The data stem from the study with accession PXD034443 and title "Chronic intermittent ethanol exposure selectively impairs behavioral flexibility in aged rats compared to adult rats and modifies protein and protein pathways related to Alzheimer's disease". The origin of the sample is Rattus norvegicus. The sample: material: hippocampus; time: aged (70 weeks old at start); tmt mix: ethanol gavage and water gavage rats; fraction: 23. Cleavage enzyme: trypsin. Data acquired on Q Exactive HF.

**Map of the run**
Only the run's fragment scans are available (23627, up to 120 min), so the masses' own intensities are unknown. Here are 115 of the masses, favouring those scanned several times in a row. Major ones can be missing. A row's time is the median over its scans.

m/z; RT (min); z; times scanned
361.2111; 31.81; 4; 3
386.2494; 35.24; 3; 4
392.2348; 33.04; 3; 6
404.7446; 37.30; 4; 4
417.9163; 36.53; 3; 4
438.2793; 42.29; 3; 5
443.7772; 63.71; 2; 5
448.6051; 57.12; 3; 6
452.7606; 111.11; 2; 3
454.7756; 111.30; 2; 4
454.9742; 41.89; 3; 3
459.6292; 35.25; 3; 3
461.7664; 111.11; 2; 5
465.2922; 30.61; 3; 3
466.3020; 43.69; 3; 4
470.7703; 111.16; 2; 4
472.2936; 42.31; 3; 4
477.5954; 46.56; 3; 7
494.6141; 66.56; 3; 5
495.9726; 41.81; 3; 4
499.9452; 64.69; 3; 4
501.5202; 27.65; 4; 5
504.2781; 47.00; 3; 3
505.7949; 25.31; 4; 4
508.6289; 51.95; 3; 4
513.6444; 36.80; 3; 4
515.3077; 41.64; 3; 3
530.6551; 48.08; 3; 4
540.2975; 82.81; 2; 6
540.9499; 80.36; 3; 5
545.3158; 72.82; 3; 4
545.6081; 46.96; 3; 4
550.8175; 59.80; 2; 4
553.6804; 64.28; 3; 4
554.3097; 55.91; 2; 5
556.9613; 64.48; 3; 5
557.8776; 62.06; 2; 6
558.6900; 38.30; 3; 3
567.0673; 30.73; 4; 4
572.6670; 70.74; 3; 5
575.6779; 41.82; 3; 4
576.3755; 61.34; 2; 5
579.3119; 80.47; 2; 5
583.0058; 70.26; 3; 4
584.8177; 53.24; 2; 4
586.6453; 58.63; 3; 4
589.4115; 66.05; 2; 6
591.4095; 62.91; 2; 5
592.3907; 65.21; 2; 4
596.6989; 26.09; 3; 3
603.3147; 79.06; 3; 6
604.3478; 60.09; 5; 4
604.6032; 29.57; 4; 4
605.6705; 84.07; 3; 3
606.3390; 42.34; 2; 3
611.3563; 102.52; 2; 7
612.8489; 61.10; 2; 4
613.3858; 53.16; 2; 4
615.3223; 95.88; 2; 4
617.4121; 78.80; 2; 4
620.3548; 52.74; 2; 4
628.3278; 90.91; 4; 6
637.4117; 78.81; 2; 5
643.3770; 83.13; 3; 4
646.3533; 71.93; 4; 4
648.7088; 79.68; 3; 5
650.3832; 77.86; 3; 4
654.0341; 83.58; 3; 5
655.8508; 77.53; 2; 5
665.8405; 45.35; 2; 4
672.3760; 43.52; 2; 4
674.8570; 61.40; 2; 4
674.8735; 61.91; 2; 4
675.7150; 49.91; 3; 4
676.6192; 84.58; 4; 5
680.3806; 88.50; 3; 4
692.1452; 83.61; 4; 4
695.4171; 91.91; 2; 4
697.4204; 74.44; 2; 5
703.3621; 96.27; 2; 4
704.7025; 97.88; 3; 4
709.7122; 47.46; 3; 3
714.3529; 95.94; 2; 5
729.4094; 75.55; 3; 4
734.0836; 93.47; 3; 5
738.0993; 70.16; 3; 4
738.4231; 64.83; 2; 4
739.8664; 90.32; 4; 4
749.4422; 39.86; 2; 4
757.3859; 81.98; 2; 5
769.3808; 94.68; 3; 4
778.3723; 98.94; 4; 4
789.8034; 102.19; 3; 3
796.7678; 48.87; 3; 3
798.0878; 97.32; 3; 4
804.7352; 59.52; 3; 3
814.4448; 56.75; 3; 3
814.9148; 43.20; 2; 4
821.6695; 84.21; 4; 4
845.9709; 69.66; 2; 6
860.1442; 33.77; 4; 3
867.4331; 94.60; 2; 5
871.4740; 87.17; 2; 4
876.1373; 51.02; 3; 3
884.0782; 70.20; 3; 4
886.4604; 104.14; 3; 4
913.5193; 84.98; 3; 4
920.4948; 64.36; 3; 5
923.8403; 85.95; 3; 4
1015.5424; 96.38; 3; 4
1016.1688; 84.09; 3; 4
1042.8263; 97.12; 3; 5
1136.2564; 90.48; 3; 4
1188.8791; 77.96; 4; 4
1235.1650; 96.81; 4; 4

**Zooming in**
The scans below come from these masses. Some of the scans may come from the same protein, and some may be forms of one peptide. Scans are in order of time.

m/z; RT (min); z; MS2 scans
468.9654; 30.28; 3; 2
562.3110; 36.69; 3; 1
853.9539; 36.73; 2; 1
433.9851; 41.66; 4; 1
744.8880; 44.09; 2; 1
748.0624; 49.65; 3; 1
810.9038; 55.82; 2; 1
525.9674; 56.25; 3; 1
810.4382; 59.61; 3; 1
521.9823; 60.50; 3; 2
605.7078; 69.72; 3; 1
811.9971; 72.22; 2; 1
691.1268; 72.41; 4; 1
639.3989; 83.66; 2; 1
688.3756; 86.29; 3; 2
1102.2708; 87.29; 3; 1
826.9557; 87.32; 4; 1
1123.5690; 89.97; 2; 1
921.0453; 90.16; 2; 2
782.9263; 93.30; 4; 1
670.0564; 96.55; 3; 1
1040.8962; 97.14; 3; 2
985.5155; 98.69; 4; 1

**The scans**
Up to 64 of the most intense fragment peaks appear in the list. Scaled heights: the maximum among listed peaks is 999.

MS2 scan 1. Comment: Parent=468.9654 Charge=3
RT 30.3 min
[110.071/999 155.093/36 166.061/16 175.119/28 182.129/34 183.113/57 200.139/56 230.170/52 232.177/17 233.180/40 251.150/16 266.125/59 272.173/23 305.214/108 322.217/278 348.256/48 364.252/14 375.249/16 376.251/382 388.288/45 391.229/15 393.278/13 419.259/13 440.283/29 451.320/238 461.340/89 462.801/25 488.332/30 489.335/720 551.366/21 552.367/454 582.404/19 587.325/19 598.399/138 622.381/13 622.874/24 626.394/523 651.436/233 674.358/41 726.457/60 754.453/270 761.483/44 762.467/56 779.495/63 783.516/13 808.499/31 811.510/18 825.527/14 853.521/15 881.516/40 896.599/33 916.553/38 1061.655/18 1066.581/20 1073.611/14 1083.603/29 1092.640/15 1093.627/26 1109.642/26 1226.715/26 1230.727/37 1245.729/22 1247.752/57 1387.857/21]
Shortlist:
1. [TMTpro]-ALNLHTK[TMTpro] (0.80)
Peaks accounted for: {"immonium H": 110.071, "b2": 489.335, "y2": 552.367, "b1": 376.251, "y1": 451.320, "tag ion": 305.214, "a2": 461.340, "a1": 348.256, "y5": 916.553, "int LH": 251.150, "b5": 853.521, "a5": 825.527}

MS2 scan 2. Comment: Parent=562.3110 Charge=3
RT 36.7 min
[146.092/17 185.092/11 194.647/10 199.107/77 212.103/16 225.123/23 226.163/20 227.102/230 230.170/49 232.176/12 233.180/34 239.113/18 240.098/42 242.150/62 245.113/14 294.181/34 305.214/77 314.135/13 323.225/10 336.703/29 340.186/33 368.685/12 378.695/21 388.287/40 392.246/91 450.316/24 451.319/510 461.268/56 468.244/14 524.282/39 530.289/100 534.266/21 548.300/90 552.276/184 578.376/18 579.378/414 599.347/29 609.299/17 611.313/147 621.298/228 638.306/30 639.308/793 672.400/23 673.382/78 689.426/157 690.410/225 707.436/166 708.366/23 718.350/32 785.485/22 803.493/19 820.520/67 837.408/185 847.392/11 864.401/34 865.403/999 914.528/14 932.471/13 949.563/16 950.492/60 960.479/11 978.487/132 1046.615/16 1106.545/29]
Shortlist:
1. [TMTpro]-SC[Carbamidomethyl]SPELQQK[TMTpro] (0.99)
Peaks accounted for: {"b5": 865.403, "b3": 639.308, "y1": 451.319, "y2": 579.378, "int PE": 227.102, "b3-H2O": 621.298, "y3-NH3": 690.410, "a5": 837.408, "b2": 552.276, "y3": 707.436, "y3-H2O": 689.426, "a3": 611.313, "b6": 978.487, "b1": 392.246, "int PE-CO": 199.107, "tag ion": 305.214, "y4": 820.520, "int LQ": 242.150, "a6": 950.492, "a2": 524.282, "int PEL": 340.186, "b4-H2O": 718.350, "b7": 1106.545, "b2-H2O": 534.266, "y1^2": 226.163, "y4-NH3": 803.493, "y6": 1046.615, "y5": 949.563, "int PELQ": 468.244, "int SPE": 314.135, "b5-H2O": 847.392, "int SP": 185.092, "b6-H2O": 960.479}

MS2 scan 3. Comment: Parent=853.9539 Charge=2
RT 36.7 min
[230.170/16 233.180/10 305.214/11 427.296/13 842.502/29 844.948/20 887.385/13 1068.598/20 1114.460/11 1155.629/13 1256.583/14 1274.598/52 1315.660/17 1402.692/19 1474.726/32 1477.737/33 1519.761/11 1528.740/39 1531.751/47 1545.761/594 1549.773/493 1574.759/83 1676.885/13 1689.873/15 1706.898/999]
Shortlist:
1. [TMTpro]-SC[Carbamidomethyl]SPELQQK[TMTpro] with a sodium ion in place of a proton (+21.982 Da) (unlocalised) (0.40)
Peaks accounted for: {"precursor": 1706.898, "precursor-H2O^2": 844.948, "y6": 1068.598, "y8": 1315.660, "b8": 1256.583, "b5": 887.385, "y7": 1155.629, "tag ion": 305.214}

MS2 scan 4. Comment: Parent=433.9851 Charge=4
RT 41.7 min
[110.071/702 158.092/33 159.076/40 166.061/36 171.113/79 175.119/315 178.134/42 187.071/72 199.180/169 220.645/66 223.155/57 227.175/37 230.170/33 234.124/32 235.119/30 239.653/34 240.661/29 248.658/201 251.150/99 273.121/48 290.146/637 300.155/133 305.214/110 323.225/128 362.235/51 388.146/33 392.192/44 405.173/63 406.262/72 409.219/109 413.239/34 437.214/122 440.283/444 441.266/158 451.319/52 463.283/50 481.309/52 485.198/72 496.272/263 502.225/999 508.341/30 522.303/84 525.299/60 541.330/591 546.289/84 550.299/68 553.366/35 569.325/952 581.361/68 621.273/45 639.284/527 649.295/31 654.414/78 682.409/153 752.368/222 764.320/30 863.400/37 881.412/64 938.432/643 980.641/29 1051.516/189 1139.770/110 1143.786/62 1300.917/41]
Shortlist:
1. [TMTpro]-TYIIGELHPDDR (0.99)
Peaks accounted for: {"y4": 502.225, "b2": 569.325, "immonium H": 110.071, "y8": 938.432, "y2": 290.146, "a2": 541.330, "y5": 639.284, "y1": 175.119, "y6": 752.368, "y9": 1051.516, "int II-CO": 199.180, "b3": 682.409, "int IGE": 300.155, "int GELH": 437.214, "tag ion": 305.214, "int LH": 251.150, "int IG": 171.113, "a3": 654.414, "int GE": 187.071, "b1": 406.262, "y4-NH3": 485.198, "y7": 881.412, "y3": 405.173, "int LH-CO": 223.155, "y2-NH3": 273.121, "y5-H2O": 621.273, "int GE-CO": 159.076, "int II": 227.175, "y7-H2O": 863.400, "int IIGE": 413.239, "y1-NH3": 158.092, "y3-NH3": 388.146, "int HP": 235.119}

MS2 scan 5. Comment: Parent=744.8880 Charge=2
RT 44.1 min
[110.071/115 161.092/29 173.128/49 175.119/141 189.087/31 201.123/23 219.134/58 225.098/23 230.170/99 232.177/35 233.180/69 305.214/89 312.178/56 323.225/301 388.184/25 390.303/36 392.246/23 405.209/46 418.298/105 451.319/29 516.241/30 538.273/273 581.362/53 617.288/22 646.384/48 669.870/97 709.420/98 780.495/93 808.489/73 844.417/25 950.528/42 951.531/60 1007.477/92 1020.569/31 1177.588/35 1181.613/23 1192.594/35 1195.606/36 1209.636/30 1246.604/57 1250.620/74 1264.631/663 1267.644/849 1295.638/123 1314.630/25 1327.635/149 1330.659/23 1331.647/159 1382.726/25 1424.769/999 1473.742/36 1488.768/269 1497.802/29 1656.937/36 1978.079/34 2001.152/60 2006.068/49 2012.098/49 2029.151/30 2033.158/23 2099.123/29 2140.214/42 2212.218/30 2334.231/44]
Shortlist:
1. [TMTpro]-LYQVM[Oxidation]ETER (0.90)
Peaks accounted for: {"precursor": 1488.768, "y1": 175.119, "b1": 418.298, "b3": 709.420, "a4": 780.495, "y8-CH4SO": 1007.477, "tag ion": 305.214, "b4": 808.489, "b2": 581.362, "y3": 405.209, "a1": 390.303, "b6-CH4SO": 1020.569, "y4-H2O": 516.241, "y3-NH3": 388.184, "y7-CH4SO": 844.417, "y5-CH4SO": 617.288}

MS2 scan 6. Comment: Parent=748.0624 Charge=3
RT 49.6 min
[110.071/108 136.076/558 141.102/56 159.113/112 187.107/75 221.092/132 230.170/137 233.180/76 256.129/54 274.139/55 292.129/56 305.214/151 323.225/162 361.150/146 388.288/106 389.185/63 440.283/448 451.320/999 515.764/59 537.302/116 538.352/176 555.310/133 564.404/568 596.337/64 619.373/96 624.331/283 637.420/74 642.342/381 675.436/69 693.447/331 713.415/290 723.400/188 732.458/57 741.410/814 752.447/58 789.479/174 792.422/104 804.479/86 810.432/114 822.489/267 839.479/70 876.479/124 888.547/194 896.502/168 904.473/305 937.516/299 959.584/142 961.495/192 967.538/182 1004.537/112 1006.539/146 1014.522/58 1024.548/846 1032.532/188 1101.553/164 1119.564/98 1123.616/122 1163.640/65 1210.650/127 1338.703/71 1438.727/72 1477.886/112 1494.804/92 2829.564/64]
Shortlist:
1. [TMTpro]-YSSVYGASVSDEELK[TMTpro] (0.99)
Peaks accounted for: {"y1": 451.320, "y6": 1024.548, "b4": 741.410, "y2": 564.404, "immonium Y": 136.076, "a1": 440.283, "b3": 642.342, "y3": 693.447, "b5": 904.473, "y5": 937.516, "a4": 713.415, "b3-H2O": 624.331, "y4": 822.489, "b6": 961.495, "b4-H2O": 723.400, "b7": 1032.532, "b8-H2O": 1101.553, "tag ion": 305.214, "y6-H2O": 1006.539, "b2": 555.310, "int YG": 221.092, "y8": 1210.650, "a5": 876.479, "y7": 1123.616, "b2-H2O": 537.302, "int SV-CO": 159.113, "a7": 1004.537, "b8": 1119.564, "y4-H2O": 804.479, "int SV": 187.107, "y10": 1338.703, "y3-H2O": 675.436, "b7-H2O": 1014.522, "int YGA": 292.129, "int SSV": 274.139, "int SSV-H2O": 256.129}

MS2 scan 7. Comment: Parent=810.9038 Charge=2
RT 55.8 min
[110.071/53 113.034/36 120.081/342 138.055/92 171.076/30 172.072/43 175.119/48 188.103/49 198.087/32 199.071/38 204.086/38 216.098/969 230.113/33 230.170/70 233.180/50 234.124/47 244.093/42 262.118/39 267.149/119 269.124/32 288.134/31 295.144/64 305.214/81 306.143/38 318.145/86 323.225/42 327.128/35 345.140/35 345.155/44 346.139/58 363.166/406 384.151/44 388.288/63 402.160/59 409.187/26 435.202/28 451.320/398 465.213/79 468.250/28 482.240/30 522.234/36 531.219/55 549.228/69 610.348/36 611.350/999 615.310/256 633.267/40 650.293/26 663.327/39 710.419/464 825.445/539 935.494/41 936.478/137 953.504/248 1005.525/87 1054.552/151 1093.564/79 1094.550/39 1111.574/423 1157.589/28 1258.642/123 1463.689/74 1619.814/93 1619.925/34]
Shortlist:
1. TNFFGTQDVC[Carbamidomethyl]K[TMTpro] (0.99)
Peaks accounted for: {"y2": 611.350, "b2": 216.098, "y4": 825.445, "y3": 710.419, "y7": 1111.574, "b3": 363.166, "y1": 451.320, "immonium F": 120.081, "y5": 953.504, "y6": 1054.552, "y5-NH3": 936.478, "y8": 1258.642, "int FF-CO": 267.149, "tag ion": 305.214, "y7-H2O": 1093.564, "int FF": 295.144, "int GTQD": 402.160, "b3-NH3": 346.139, "a2": 188.103, "int NF-CO": 234.124, "b3-H2O": 345.155, "int QD": 244.093, "y5-H2O": 935.494, "int NF": 262.118, "y7-NH3": 1094.550, "b2-NH3": 199.071, "int FGT": 306.143, "int TQD-H2O": 327.128, "int TQD": 345.140, "int TQ": 230.113, "b2-H2O": 198.087, "int FGT-H2O": 288.134, "y5-H2O^2": 468.250, "int NFF": 409.187, "b6-H2O": 650.293}

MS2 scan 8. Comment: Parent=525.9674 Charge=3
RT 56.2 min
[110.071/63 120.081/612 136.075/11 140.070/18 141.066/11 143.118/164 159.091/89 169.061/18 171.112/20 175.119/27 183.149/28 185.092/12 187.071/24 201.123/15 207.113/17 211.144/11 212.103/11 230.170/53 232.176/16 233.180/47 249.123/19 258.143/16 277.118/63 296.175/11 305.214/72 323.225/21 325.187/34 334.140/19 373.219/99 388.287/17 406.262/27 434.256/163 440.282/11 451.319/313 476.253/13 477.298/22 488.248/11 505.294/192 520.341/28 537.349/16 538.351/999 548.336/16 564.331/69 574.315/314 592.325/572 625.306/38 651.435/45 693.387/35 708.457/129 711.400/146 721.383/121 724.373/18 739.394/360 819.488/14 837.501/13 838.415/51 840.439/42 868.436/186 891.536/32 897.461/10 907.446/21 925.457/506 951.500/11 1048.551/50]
Shortlist:
1. [TMTpro]-EASFEGISK[TMTpro] (0.99)
Peaks accounted for: {"y2": 538.351, "immonium F": 120.081, "b3": 592.325, "b6": 925.457, "b4": 739.394, "b3-H2O": 574.315, "y1": 451.319, "b2": 505.294, "b5": 868.436, "int GI-CO": 143.118, "b1": 434.256, "a4": 711.400, "y4": 708.457, "b4-H2O": 721.383, "tag ion": 305.214, "a3": 564.331, "int FE": 277.118, "y3": 651.435, "a5": 840.439, "y2-H2O": 520.341, "a1": 406.262, "int EG": 187.071, "a2": 477.298, "b6-H2O": 907.446, "int GI": 171.112, "int FEG": 334.140, "int FE-CO": 249.123, "int EG-H2O": 169.061, "int GIS": 258.143, "int IS": 201.123, "y5-H2O": 819.488, "y5": 837.501, "a6": 897.461}

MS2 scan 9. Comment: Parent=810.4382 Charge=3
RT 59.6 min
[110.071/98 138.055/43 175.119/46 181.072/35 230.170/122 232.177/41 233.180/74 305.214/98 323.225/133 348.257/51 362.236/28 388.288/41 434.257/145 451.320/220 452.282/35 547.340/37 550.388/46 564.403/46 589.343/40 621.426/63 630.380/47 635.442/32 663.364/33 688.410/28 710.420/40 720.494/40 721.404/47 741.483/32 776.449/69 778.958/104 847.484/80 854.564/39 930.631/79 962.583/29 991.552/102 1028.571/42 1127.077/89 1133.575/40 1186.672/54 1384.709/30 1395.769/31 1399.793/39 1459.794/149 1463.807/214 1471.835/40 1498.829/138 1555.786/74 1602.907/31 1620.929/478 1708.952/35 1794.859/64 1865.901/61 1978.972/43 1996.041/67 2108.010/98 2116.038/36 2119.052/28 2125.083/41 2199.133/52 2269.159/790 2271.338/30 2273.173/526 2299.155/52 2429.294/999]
Shortlist:
1. [TMTpro]-EISSPARPC[Carbamidomethyl]SFEEALK[TMTpro] (0.90)
Peaks accounted for: {"precursor": 2429.294, "y1": 451.320, "b1": 434.257, "tag ion": 305.214, "y15": 1996.041, "b13": 1794.859, "b14": 1865.901, "b4": 721.404, "y2": 564.403, "b15": 1978.972, "b7-NH3": 1028.571, "b2": 547.340, "y3": 635.442, "y9": 1384.709}

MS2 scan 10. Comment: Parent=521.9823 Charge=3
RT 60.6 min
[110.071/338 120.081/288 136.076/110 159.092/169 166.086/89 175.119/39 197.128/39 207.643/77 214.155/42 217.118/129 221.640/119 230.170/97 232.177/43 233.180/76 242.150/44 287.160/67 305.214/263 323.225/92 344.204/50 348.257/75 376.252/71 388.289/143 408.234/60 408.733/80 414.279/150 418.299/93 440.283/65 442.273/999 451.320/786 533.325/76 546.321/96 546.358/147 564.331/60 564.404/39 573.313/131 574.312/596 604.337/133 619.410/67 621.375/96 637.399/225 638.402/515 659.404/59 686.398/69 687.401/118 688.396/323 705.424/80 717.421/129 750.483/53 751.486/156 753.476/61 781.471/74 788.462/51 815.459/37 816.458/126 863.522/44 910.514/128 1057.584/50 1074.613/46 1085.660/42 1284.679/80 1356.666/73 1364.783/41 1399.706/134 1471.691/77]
Shortlist:
1. [TMTpro]-HMLQIWK[TMTpro] (0.90)
2. [TMTpro]-HMLQLWK[TMTpro] (0.10)
Peaks accounted for (best match): {"b1": 442.273, "y1": 451.320, "immonium H": 110.071, "tag ion": 305.214, "y2": 637.399, "immonium W": 159.092, "a1": 414.279, "b2": 573.313, "b5-NH3": 910.514, "b1^2": 221.640, "b3": 686.398, "b2^2": 287.160, "y3": 750.483}

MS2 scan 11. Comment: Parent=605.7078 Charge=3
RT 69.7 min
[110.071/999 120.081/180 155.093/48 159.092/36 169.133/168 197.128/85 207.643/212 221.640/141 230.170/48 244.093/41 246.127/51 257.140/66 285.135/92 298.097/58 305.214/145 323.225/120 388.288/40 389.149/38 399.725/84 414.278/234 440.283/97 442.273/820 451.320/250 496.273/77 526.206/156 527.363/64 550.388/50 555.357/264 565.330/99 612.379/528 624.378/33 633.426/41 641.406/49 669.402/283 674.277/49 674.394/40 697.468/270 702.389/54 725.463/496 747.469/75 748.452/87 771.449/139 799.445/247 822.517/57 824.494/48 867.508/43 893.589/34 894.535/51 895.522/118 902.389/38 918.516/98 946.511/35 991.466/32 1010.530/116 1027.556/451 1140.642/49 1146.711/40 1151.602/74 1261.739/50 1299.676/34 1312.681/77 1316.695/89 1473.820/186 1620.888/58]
Shortlist:
1. [TMTpro]-HLGLPVFNT[Dehydrated]VK[TMTpro] (0.90)
Peaks accounted for: {"immonium H": 110.071, "b1": 442.273, "b3": 612.379, "b4": 725.463, "a4": 697.468, "b2": 555.357, "y1": 451.320, "a1": 414.278, "immonium F": 120.081, "int PV-CO": 169.133, "tag ion": 305.214, "b1^2": 221.640, "int PV": 197.128, "y4": 747.469, "a2": 527.363, "b5": 822.517, "y5": 894.535, "y2": 550.388, "y3": 633.426, "b10-NH3^2": 674.394}

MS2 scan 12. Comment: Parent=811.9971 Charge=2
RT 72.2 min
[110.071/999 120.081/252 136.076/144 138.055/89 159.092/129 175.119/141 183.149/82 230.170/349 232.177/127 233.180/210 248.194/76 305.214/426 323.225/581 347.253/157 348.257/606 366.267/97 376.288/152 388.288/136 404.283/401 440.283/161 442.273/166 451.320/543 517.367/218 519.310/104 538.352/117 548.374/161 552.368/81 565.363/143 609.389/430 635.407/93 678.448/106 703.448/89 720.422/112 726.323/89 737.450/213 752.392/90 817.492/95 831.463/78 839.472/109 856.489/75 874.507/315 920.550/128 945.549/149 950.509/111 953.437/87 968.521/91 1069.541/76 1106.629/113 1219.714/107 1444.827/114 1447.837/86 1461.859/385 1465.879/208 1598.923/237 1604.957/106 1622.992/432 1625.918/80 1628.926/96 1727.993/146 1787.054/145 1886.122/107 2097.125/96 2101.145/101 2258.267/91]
Shortlist:
1. [TMTpro]-VLWNQLNK[TMTpro] (0.99)
Peaks accounted for: {"y1": 451.320, "precursor": 1622.992, "tag ion": 305.214, "b1": 404.283, "b2": 517.367, "a1": 376.288, "b5": 945.549, "y2": 565.363, "immonium W": 159.092, "y5": 920.550, "y6": 1106.629, "y7": 1219.714, "y3": 678.448, "b4": 817.492, "b3": 703.448}

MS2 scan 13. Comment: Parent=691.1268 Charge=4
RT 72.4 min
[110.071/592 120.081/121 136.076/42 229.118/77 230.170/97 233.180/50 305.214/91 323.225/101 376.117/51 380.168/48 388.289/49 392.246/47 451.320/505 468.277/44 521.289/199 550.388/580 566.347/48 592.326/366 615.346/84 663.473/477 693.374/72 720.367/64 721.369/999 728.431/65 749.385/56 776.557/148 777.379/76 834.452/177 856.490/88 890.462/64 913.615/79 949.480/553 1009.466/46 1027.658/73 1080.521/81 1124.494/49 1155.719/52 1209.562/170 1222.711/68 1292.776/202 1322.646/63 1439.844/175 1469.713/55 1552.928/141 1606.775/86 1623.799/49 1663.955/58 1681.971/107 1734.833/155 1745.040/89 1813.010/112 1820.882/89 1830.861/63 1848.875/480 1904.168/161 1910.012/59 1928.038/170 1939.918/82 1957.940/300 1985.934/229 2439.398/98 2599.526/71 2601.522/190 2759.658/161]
Shortlist:
1. [TMTpro]-SEAEIDMELFHQNHLIVK[TMTpro] (0.99)
Peaks accounted for: {"b4": 721.369, "immonium H": 110.071, "y2": 550.388, "b6": 949.480, "y1": 451.320, "b13": 1848.875, "y3": 663.473, "b3": 592.326, "a14": 1957.940, "b14": 1985.934, "y8": 1292.776, "b2": 521.289, "b5": 834.452, "y9": 1439.844, "b8": 1209.562, "y13": 1928.038, "b12": 1734.833, "y4": 776.557, "y10": 1552.928, "immonium F": 120.081, "y12": 1813.010, "y11": 1681.971, "tag ion": 305.214, "a13": 1820.882, "b11": 1606.775, "b7": 1080.521, "y5": 913.615, "int ID": 229.118, "y6": 1027.658, "a4": 693.374, "b9": 1322.646, "b13-H2O": 1830.861, "y13-H2O": 1910.012, "y11-H2O": 1663.955, "b10": 1469.713, "y7": 1155.719, "int DME": 376.117, "int HQN": 380.168, "b1": 392.246}

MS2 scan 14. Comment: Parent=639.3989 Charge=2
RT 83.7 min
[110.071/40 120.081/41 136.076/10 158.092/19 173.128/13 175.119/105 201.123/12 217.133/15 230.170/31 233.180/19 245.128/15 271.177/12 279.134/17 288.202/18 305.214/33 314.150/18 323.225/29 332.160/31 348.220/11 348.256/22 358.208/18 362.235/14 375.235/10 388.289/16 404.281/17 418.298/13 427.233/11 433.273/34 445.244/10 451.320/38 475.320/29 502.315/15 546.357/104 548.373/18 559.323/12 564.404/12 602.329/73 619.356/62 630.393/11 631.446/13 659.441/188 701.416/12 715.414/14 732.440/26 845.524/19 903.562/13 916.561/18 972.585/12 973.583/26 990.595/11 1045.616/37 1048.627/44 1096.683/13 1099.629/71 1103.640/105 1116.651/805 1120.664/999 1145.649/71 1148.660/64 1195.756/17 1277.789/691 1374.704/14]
Shortlist:
1. [TMTpro]-GALLPFSLR (0.99)
Peaks accounted for: {"precursor": 1277.789, "b4": 659.441, "y1": 175.119, "b3": 546.357, "y5-NH3": 602.329, "y5": 619.356, "immonium F": 120.081, "b2": 433.273, "tag ion": 305.214, "y6": 732.440, "y7": 845.524, "y1-NH3": 158.092, "y2": 288.202, "y3-NH3": 358.208, "y8": 916.561, "y6-NH3": 715.414, "b1": 362.235, "b6": 903.562, "a4": 631.446, "b7-H2O": 972.585, "y2-NH3": 271.177, "precursor-H2O^2": 630.393, "b7": 990.595, "y3": 375.235}

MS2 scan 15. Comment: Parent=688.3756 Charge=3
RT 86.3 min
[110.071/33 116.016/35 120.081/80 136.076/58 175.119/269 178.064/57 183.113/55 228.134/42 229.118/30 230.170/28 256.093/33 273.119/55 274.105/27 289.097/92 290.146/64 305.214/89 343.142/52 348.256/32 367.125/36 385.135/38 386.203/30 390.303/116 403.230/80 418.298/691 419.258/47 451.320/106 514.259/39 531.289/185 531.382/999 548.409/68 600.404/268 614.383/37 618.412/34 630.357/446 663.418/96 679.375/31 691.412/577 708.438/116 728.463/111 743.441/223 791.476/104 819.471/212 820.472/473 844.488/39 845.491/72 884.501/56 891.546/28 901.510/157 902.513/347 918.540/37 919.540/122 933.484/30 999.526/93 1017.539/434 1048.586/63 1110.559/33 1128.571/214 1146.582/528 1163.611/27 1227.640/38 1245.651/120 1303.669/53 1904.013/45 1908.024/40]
Shortlist:
1. [TMTpro]-ILC[Carbamidomethyl]QVEDGTIVQLDR (0.99)
Peaks accounted for: {"b2": 531.382, "b1": 418.298, "b3": 691.412, "y5": 630.357, "y1": 175.119, "y6": 743.441, "b4": 819.471, "y4": 531.289, "y8": 901.510, "a1": 390.303, "a4": 791.476, "a3": 663.418, "int C[Carbamidomethyl]Q": 289.097, "tag ion": 305.214, "y3": 403.230, "y2": 290.146, "y2-NH3": 273.119, "int QV": 228.134, "y7": 844.488, "y4-NH3": 514.259, "b5": 918.540, "int DGT-H2O": 256.093, "y3-NH3": 386.203, "int VE": 229.118, "int DGT": 274.105}

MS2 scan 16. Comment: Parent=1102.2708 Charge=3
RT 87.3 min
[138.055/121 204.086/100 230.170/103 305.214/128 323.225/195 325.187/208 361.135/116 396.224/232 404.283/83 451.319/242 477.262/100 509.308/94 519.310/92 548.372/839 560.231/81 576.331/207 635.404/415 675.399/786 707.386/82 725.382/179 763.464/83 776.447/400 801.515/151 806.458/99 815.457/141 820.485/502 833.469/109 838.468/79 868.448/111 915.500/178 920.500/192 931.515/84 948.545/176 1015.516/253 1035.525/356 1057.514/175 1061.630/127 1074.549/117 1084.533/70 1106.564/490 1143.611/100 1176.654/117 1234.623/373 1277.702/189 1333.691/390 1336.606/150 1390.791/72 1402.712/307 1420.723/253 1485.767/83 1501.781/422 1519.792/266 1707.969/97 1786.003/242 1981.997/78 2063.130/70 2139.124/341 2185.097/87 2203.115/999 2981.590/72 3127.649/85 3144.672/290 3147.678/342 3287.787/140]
Shortlist:
1. [TMTpro]-GDVVTGSDAQVSVPVQALTDLQGQSPK[TMTpro] (0.99)
Peaks accounted for: {"y2": 548.372, "b4": 675.399, "y5": 820.485, "b9": 1106.564, "b13-H2O": 1501.781, "y3": 635.404, "b5": 776.447, "b11": 1333.691, "b10": 1234.623, "b8": 1035.525, "b12-H2O": 1402.712, "b13": 1519.792, "b12": 1420.723, "y14": 1786.003, "y1": 451.319, "int PVQA": 396.224, "int PVQ": 325.187, "b3": 576.331, "b7": 920.500, "y9": 1277.702, "y6": 948.545, "b6-H2O": 815.457, "tag ion": 305.214, "y7": 1061.630, "y8": 1176.654, "int TGSD": 361.135, "b6": 833.469, "b2": 477.262, "int PVQAL": 509.308, "y6-NH3": 931.515, "y4": 763.464, "y10": 1390.791}

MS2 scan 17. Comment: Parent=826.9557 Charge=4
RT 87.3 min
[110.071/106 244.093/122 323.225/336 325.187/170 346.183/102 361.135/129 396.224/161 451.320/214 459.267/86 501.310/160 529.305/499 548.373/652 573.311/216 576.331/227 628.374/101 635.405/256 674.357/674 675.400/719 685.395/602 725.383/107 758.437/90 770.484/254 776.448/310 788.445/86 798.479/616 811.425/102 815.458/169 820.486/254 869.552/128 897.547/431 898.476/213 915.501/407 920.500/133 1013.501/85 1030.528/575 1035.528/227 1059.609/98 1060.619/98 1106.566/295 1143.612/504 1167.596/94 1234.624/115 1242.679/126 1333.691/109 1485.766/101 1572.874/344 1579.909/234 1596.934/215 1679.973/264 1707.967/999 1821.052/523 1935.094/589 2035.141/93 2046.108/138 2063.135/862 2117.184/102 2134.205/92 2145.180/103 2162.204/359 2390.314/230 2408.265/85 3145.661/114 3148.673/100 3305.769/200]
The same neutral mass as scan 16, at another charge and at about the same time. Shared peaks include scan 16's b8, b9, b10, b11, y1, y2, y3 and y5.
Shortlist:
1. [TMTpro]-GDVVTGSDAQVSVPVQALTDLQGQSPK[TMTpro] (0.90)
Peaks accounted for: {"b4": 675.400, "y2": 548.373, "b5": 776.448, "b9": 1106.566, "y3": 635.405, "y5": 820.486, "b8": 1035.528, "b3": 576.331, "y1": 451.320, "int PVQ": 325.187, "b6-H2O": 815.458, "int PVQA": 396.224, "b7": 920.500, "int TGSD": 361.135, "b10": 1234.624, "b11": 1333.691, "b5-H2O": 758.437}

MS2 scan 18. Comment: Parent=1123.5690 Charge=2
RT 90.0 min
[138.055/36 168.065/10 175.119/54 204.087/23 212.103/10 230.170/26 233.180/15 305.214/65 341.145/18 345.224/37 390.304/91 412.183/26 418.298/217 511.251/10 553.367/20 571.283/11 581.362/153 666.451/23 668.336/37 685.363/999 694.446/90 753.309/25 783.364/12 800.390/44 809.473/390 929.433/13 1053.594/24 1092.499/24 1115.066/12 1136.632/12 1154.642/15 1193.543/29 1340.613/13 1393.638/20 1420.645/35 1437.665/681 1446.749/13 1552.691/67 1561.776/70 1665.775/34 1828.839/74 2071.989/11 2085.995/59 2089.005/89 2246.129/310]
Shortlist:
1. [TMTpro]-IYIDPFTYEDPNEAVR (0.99)
Peaks accounted for: {"y6": 685.363, "y12": 1437.665, "b4": 809.473, "precursor": 2246.129, "b1": 418.298, "b2": 581.362, "a1": 390.304, "b3": 694.446, "y15": 1828.839, "b10": 1561.776, "y13": 1552.691, "tag ion": 305.214, "y1": 175.119, "y7": 800.390, "y6-NH3": 668.336, "y3": 345.224, "y12-NH3": 1420.645, "y14": 1665.775, "y10": 1193.543, "int PNEA": 412.183, "int PFTYED": 753.309, "b6": 1053.594, "y9": 1092.499, "a3": 666.451, "a2": 553.367, "int PNE": 341.145, "b7": 1154.642, "b9": 1446.749, "y11": 1340.613, "y8": 929.433, "b7-H2O": 1136.632, "y7-NH3": 783.364, "y5-NH3": 571.283, "int PNEAV": 511.251, "int PN": 212.103}

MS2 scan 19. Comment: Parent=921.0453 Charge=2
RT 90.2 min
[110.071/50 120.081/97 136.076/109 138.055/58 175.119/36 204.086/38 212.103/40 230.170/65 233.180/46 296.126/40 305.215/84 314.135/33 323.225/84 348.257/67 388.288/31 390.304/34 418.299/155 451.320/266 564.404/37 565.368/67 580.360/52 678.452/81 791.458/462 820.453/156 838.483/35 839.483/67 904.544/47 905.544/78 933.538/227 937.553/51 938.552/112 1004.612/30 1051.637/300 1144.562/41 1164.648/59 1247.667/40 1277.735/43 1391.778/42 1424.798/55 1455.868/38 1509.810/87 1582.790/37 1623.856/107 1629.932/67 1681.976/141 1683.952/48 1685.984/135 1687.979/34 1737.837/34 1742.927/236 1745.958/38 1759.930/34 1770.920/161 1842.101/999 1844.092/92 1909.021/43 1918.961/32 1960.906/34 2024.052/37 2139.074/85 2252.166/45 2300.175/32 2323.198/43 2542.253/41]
Shortlist:
1. [TMTpro]-LFLC[Carbamidomethyl]VLPQDK[TMTpro] (0.99)
Peaks accounted for: {"y4": 791.458, "y1": 451.320, "b1": 418.299, "immonium F": 120.081, "tag ion": 305.215, "b3": 678.452, "b2": 565.368, "b5": 937.553, "y5": 904.544, "b4": 838.483, "a1": 390.304}
Probable co-eluting peptide: [TMTpro]-LWSEIPSEIAIDDYDSSGASK[TMTpro]DEIK[TMTpro] (4+), giving y2 564.404, b4 820.453, b5 933.538, y8 1455.868, y10 1629.932

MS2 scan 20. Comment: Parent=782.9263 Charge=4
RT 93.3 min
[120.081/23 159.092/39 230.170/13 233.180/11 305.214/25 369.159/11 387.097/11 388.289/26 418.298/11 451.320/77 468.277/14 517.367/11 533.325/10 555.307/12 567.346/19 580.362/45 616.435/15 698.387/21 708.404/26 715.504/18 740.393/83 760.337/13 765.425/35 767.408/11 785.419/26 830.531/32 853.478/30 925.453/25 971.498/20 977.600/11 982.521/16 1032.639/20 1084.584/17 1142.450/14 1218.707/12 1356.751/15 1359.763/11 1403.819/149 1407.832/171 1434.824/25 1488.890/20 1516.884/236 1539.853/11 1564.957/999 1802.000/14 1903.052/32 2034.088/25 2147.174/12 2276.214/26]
Shortlist:
1. [TMTpro]-YVMSWIK[TMTpro]PGMTMIEIC[Carbamidomethyl]EK[TMTpro] (0.99)
Peaks accounted for: {"b7": 1516.884, "y3": 740.393, "y1": 451.320, "y2": 580.362, "immonium W": 159.092, "b11": 1903.052, "y4": 853.478, "b14": 2276.214, "b4": 785.419, "tag ion": 305.214, "b12": 2034.088, "b3": 698.387, "a7": 1488.890, "b5": 971.498, "b2": 567.346, "b6": 1084.584, "y5": 982.521, "b1": 468.277, "b10": 1802.000, "b13": 2147.174, "b4-H2O": 767.408}

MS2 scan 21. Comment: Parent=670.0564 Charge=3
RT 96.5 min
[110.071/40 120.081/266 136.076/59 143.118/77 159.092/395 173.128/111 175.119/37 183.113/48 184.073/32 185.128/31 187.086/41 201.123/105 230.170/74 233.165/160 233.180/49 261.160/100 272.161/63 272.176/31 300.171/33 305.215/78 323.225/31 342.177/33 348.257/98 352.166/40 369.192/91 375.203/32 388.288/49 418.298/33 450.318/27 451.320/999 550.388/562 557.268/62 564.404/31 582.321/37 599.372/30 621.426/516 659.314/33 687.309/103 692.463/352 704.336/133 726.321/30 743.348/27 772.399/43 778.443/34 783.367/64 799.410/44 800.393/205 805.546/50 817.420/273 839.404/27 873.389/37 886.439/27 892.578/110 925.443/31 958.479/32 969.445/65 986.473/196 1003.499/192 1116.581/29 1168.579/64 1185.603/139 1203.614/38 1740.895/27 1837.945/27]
Shortlist:
1. IFNTNNLWISLAAVK[TMTpro] (0.99)
Peaks accounted for: {"y1": 451.320, "y2": 550.388, "y3": 621.426, "immonium W": 159.092, "y4": 692.463, "b7": 817.420, "immonium F": 120.081, "b7-NH3": 800.393, "b8-NH3": 986.473, "b8": 1003.499, "a2": 233.165, "b10-H2O": 1185.603, "b6": 704.336, "int IS-CO": 173.128, "y6": 892.578, "int IS": 201.123, "b6-NH3": 687.309, "b2": 261.160, "tag ion": 305.215, "int SLA": 272.161, "y5": 805.546, "int IS-H2O": 183.113, "b7-H2O": 799.410, "b10": 1203.614, "int NNL": 342.177, "int LW": 300.171, "b3": 375.203, "int LW-CO": 272.176, "int LA": 185.128, "b9": 1116.581}

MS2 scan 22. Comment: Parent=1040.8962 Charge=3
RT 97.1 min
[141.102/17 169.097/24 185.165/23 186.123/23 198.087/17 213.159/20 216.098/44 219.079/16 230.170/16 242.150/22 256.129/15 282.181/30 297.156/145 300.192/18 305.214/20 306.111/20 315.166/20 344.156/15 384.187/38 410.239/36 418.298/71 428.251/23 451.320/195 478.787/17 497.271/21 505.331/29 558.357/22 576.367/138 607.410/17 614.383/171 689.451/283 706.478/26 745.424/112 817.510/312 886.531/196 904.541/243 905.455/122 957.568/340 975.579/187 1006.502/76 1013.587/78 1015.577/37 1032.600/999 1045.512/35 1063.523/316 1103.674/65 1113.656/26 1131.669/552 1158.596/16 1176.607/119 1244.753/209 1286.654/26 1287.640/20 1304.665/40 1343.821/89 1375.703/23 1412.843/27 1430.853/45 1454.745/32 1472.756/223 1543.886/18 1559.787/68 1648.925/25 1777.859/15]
Shortlist:
1. [TMTpro]-ISALQSAGVIVSMSPAQLGTC[Carbamidomethyl]MYK[TMTpro] (0.99)
Peaks accounted for: {"b8": 1032.600, "b9": 1131.669, "b7-H2O": 957.568, "y6": 1063.523, "b5": 817.510, "b4": 689.451, "b6": 904.541, "y10": 1472.756, "b10": 1244.753, "b6-H2O": 886.531, "y1": 451.320, "b7": 975.579, "y2": 614.383, "int PAQ": 297.156, "b3": 576.367, "y4": 905.455, "y7": 1176.607, "y3": 745.424, "b11": 1343.821, "y5": 1006.502, "b1": 418.298, "y11": 1559.787, "a9": 1103.674, "b12": 1430.853, "int QS": 216.098, "y8": 1304.665, "int SPAQ": 384.187, "b8-NH3": 1015.577, "int PAQL": 410.239, "y6-H2O": 1045.512, "y10-H2O": 1454.745, "int IVS-H2O": 282.181, "b2": 505.331, "b12-H2O": 1412.843, "y8-H2O": 1286.654, "b9-H2O": 1113.656, "b14": 1648.925, "int PA": 169.097, "y9": 1375.703, "int VI-CO": 185.165, "b3-H2O": 558.357, "int LQ": 242.150, "int VI": 213.159, "tag ion": 305.214, "int SAGV": 315.166, "y8-NH3": 1287.640, "int SMS": 306.111, "b13-H2O": 1543.886, "int IVS": 300.192, "int QS-H2O": 198.087, "int PA-CO": 141.102, "y7-H2O": 1158.596, "int SM": 219.079, "int SPA": 256.129, "int QSAG": 344.156, "y13": 1777.859}

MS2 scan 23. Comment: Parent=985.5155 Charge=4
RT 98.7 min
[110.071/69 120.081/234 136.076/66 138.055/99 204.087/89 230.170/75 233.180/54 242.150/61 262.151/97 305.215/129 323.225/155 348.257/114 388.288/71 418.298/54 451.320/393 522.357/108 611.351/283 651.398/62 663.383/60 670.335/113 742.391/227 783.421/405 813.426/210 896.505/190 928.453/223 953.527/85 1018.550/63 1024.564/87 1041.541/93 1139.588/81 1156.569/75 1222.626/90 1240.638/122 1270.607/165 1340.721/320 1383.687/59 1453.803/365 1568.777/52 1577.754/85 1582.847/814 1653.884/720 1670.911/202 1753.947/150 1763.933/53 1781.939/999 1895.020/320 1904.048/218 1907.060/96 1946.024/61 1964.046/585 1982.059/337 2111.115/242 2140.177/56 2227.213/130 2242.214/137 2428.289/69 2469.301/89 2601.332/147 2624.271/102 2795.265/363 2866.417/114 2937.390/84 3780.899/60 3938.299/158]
Shortlist:
1. [TMTpro]-K[TMTpro]ESEEELEAQISFLQGQLNDLDAMC[Carbamidomethyl]K[TMTpro] isolated at M+1 (0.99)
Peaks accounted for: {"b10": 1781.939, "b8": 1582.847, "b9": 1653.884, "b12-H2O": 1964.046, "y1": 451.320, "b7": 1453.803, "b12": 1982.059, "b6": 1340.721, "b11": 1895.020, "y2": 611.351, "b13-H2O": 2111.115, "immonium F": 120.081, "y3": 742.391, "y5": 928.453, "y4": 813.426, "y8": 1270.607, "a10": 1753.947, "b14": 2242.214, "tag ion": 305.215, "y6": 1041.541, "y7": 1156.569, "int QI": 242.150, "y9": 1383.687, "b10-H2O": 1763.933, "y11": 1568.777}

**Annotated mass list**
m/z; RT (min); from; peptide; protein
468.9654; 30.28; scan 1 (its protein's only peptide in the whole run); [TMTpro]-ALNLHTK[TMTpro] (uncertain); Dglucy, if the peptide is right (rests on one peptide)
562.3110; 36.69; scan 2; [TMTpro]-SC[Carbamidomethyl]SPELQQK[TMTpro]; Cbr1
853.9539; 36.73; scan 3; [TMTpro]-SC[Carbamidomethyl]SPELQQK[TMTpro] + a sodium ion in place of a proton (+21.982 Da) (site open) (only a guess); Cbr1, if the peptide is right
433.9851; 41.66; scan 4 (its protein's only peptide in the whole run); [TMTpro]-TYIIGELHPDDR; Cyb5a (rests on one peptide)
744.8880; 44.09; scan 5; [TMTpro]-LYQVM[Oxidation]ETER; Sik3
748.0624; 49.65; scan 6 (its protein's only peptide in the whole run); [TMTpro]-YSSVYGASVSDEELK[TMTpro]; Chchd3 (rests on one peptide)
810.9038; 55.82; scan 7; TNFFGTQDVC[Carbamidomethyl]K[TMTpro]; Cbr1
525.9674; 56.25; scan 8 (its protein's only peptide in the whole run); [TMTpro]-EASFEGISK[TMTpro]; Pepd (rests on one peptide)
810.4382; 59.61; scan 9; [TMTpro]-EISSPARPC[Carbamidomethyl]SFEEALK[TMTpro]; Nfat5
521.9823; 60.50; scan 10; [TMTpro]-HMLQIWK[TMTpro]; Ttc7b
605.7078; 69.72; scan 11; [TMTpro]-HLGLPVFNT[Dehydrated]VK[TMTpro]; Suclg1
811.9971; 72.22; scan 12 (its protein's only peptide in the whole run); [TMTpro]-VLWNQLNK[TMTpro]; Dop1b (rests on one peptide)
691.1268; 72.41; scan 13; [TMTpro]-SEAEIDMELFHQNHLIVK[TMTpro]; Nfat5
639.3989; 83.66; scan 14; [TMTpro]-GALLPFSLR; Exoc2
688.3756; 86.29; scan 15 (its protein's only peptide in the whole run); [TMTpro]-ILC[Carbamidomethyl]QVEDGTIVQLDR; Dgki (rests on one peptide)
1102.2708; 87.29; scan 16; [TMTpro]-GDVVTGSDAQVSVPVQALTDLQGQSPK[TMTpro]; Tbc1d5
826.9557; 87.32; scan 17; [TMTpro]-GDVVTGSDAQVSVPVQALTDLQGQSPK[TMTpro]; Tbc1d5
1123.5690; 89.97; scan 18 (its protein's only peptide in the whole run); [TMTpro]-IYIDPFTYEDPNEAVR; Ephb1 (rests on one peptide)
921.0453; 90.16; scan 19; [TMTpro]-LFLC[Carbamidomethyl]VLPQDK[TMTpro]; Tbc1d5
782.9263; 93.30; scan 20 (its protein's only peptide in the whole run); [TMTpro]-YVMSWIK[TMTpro]PGMTMIEIC[Carbamidomethyl]EK[TMTpro]; Metap2 (rests on one peptide)
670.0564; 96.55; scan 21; IFNTNNLWISLAAVK[TMTpro]; Ugp2
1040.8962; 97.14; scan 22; [TMTpro]-ISALQSAGVIVSMSPAQLGTC[Carbamidomethyl]MYK[TMTpro]; Suclg1
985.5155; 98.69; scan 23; [TMTpro]-K[TMTpro]ESEEELEAQISFLQGQLNDLDAMC[Carbamidomethyl]K[TMTpro] isolated at M+1; Tbc1d5

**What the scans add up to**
- Scans 2 and 7: 2 peptides of Carbonyl reductase [NADPH] 1 (Cbr1, P47727). These scans cover residues 113-123 and 149-157 of its 277 residues. Scan 3 may belong here too.
- Scans 9 and 13: 2 peptides of Nuclear factor of activated T-cells 5 (Nfat5, D3ZGB1). These scans cover residues 507-524 and 574-589 of its 1548 residues.
- Scans 11 and 22: 2 peptides of Succinate--CoA ligase [ADP/GDP-forming] subunit alpha, mitochondrial (Suclg1, P13086). These scans cover residues 95-105 and 315-338 of its 346 residues.
- Scans 16, 17, 19 and 23: 3 peptides of TBC1 domain family member 5 (Tbc1d5, A0A0G2K712). These scans cover residues 93-102, 546-572 and 620-645 of its 827 residues.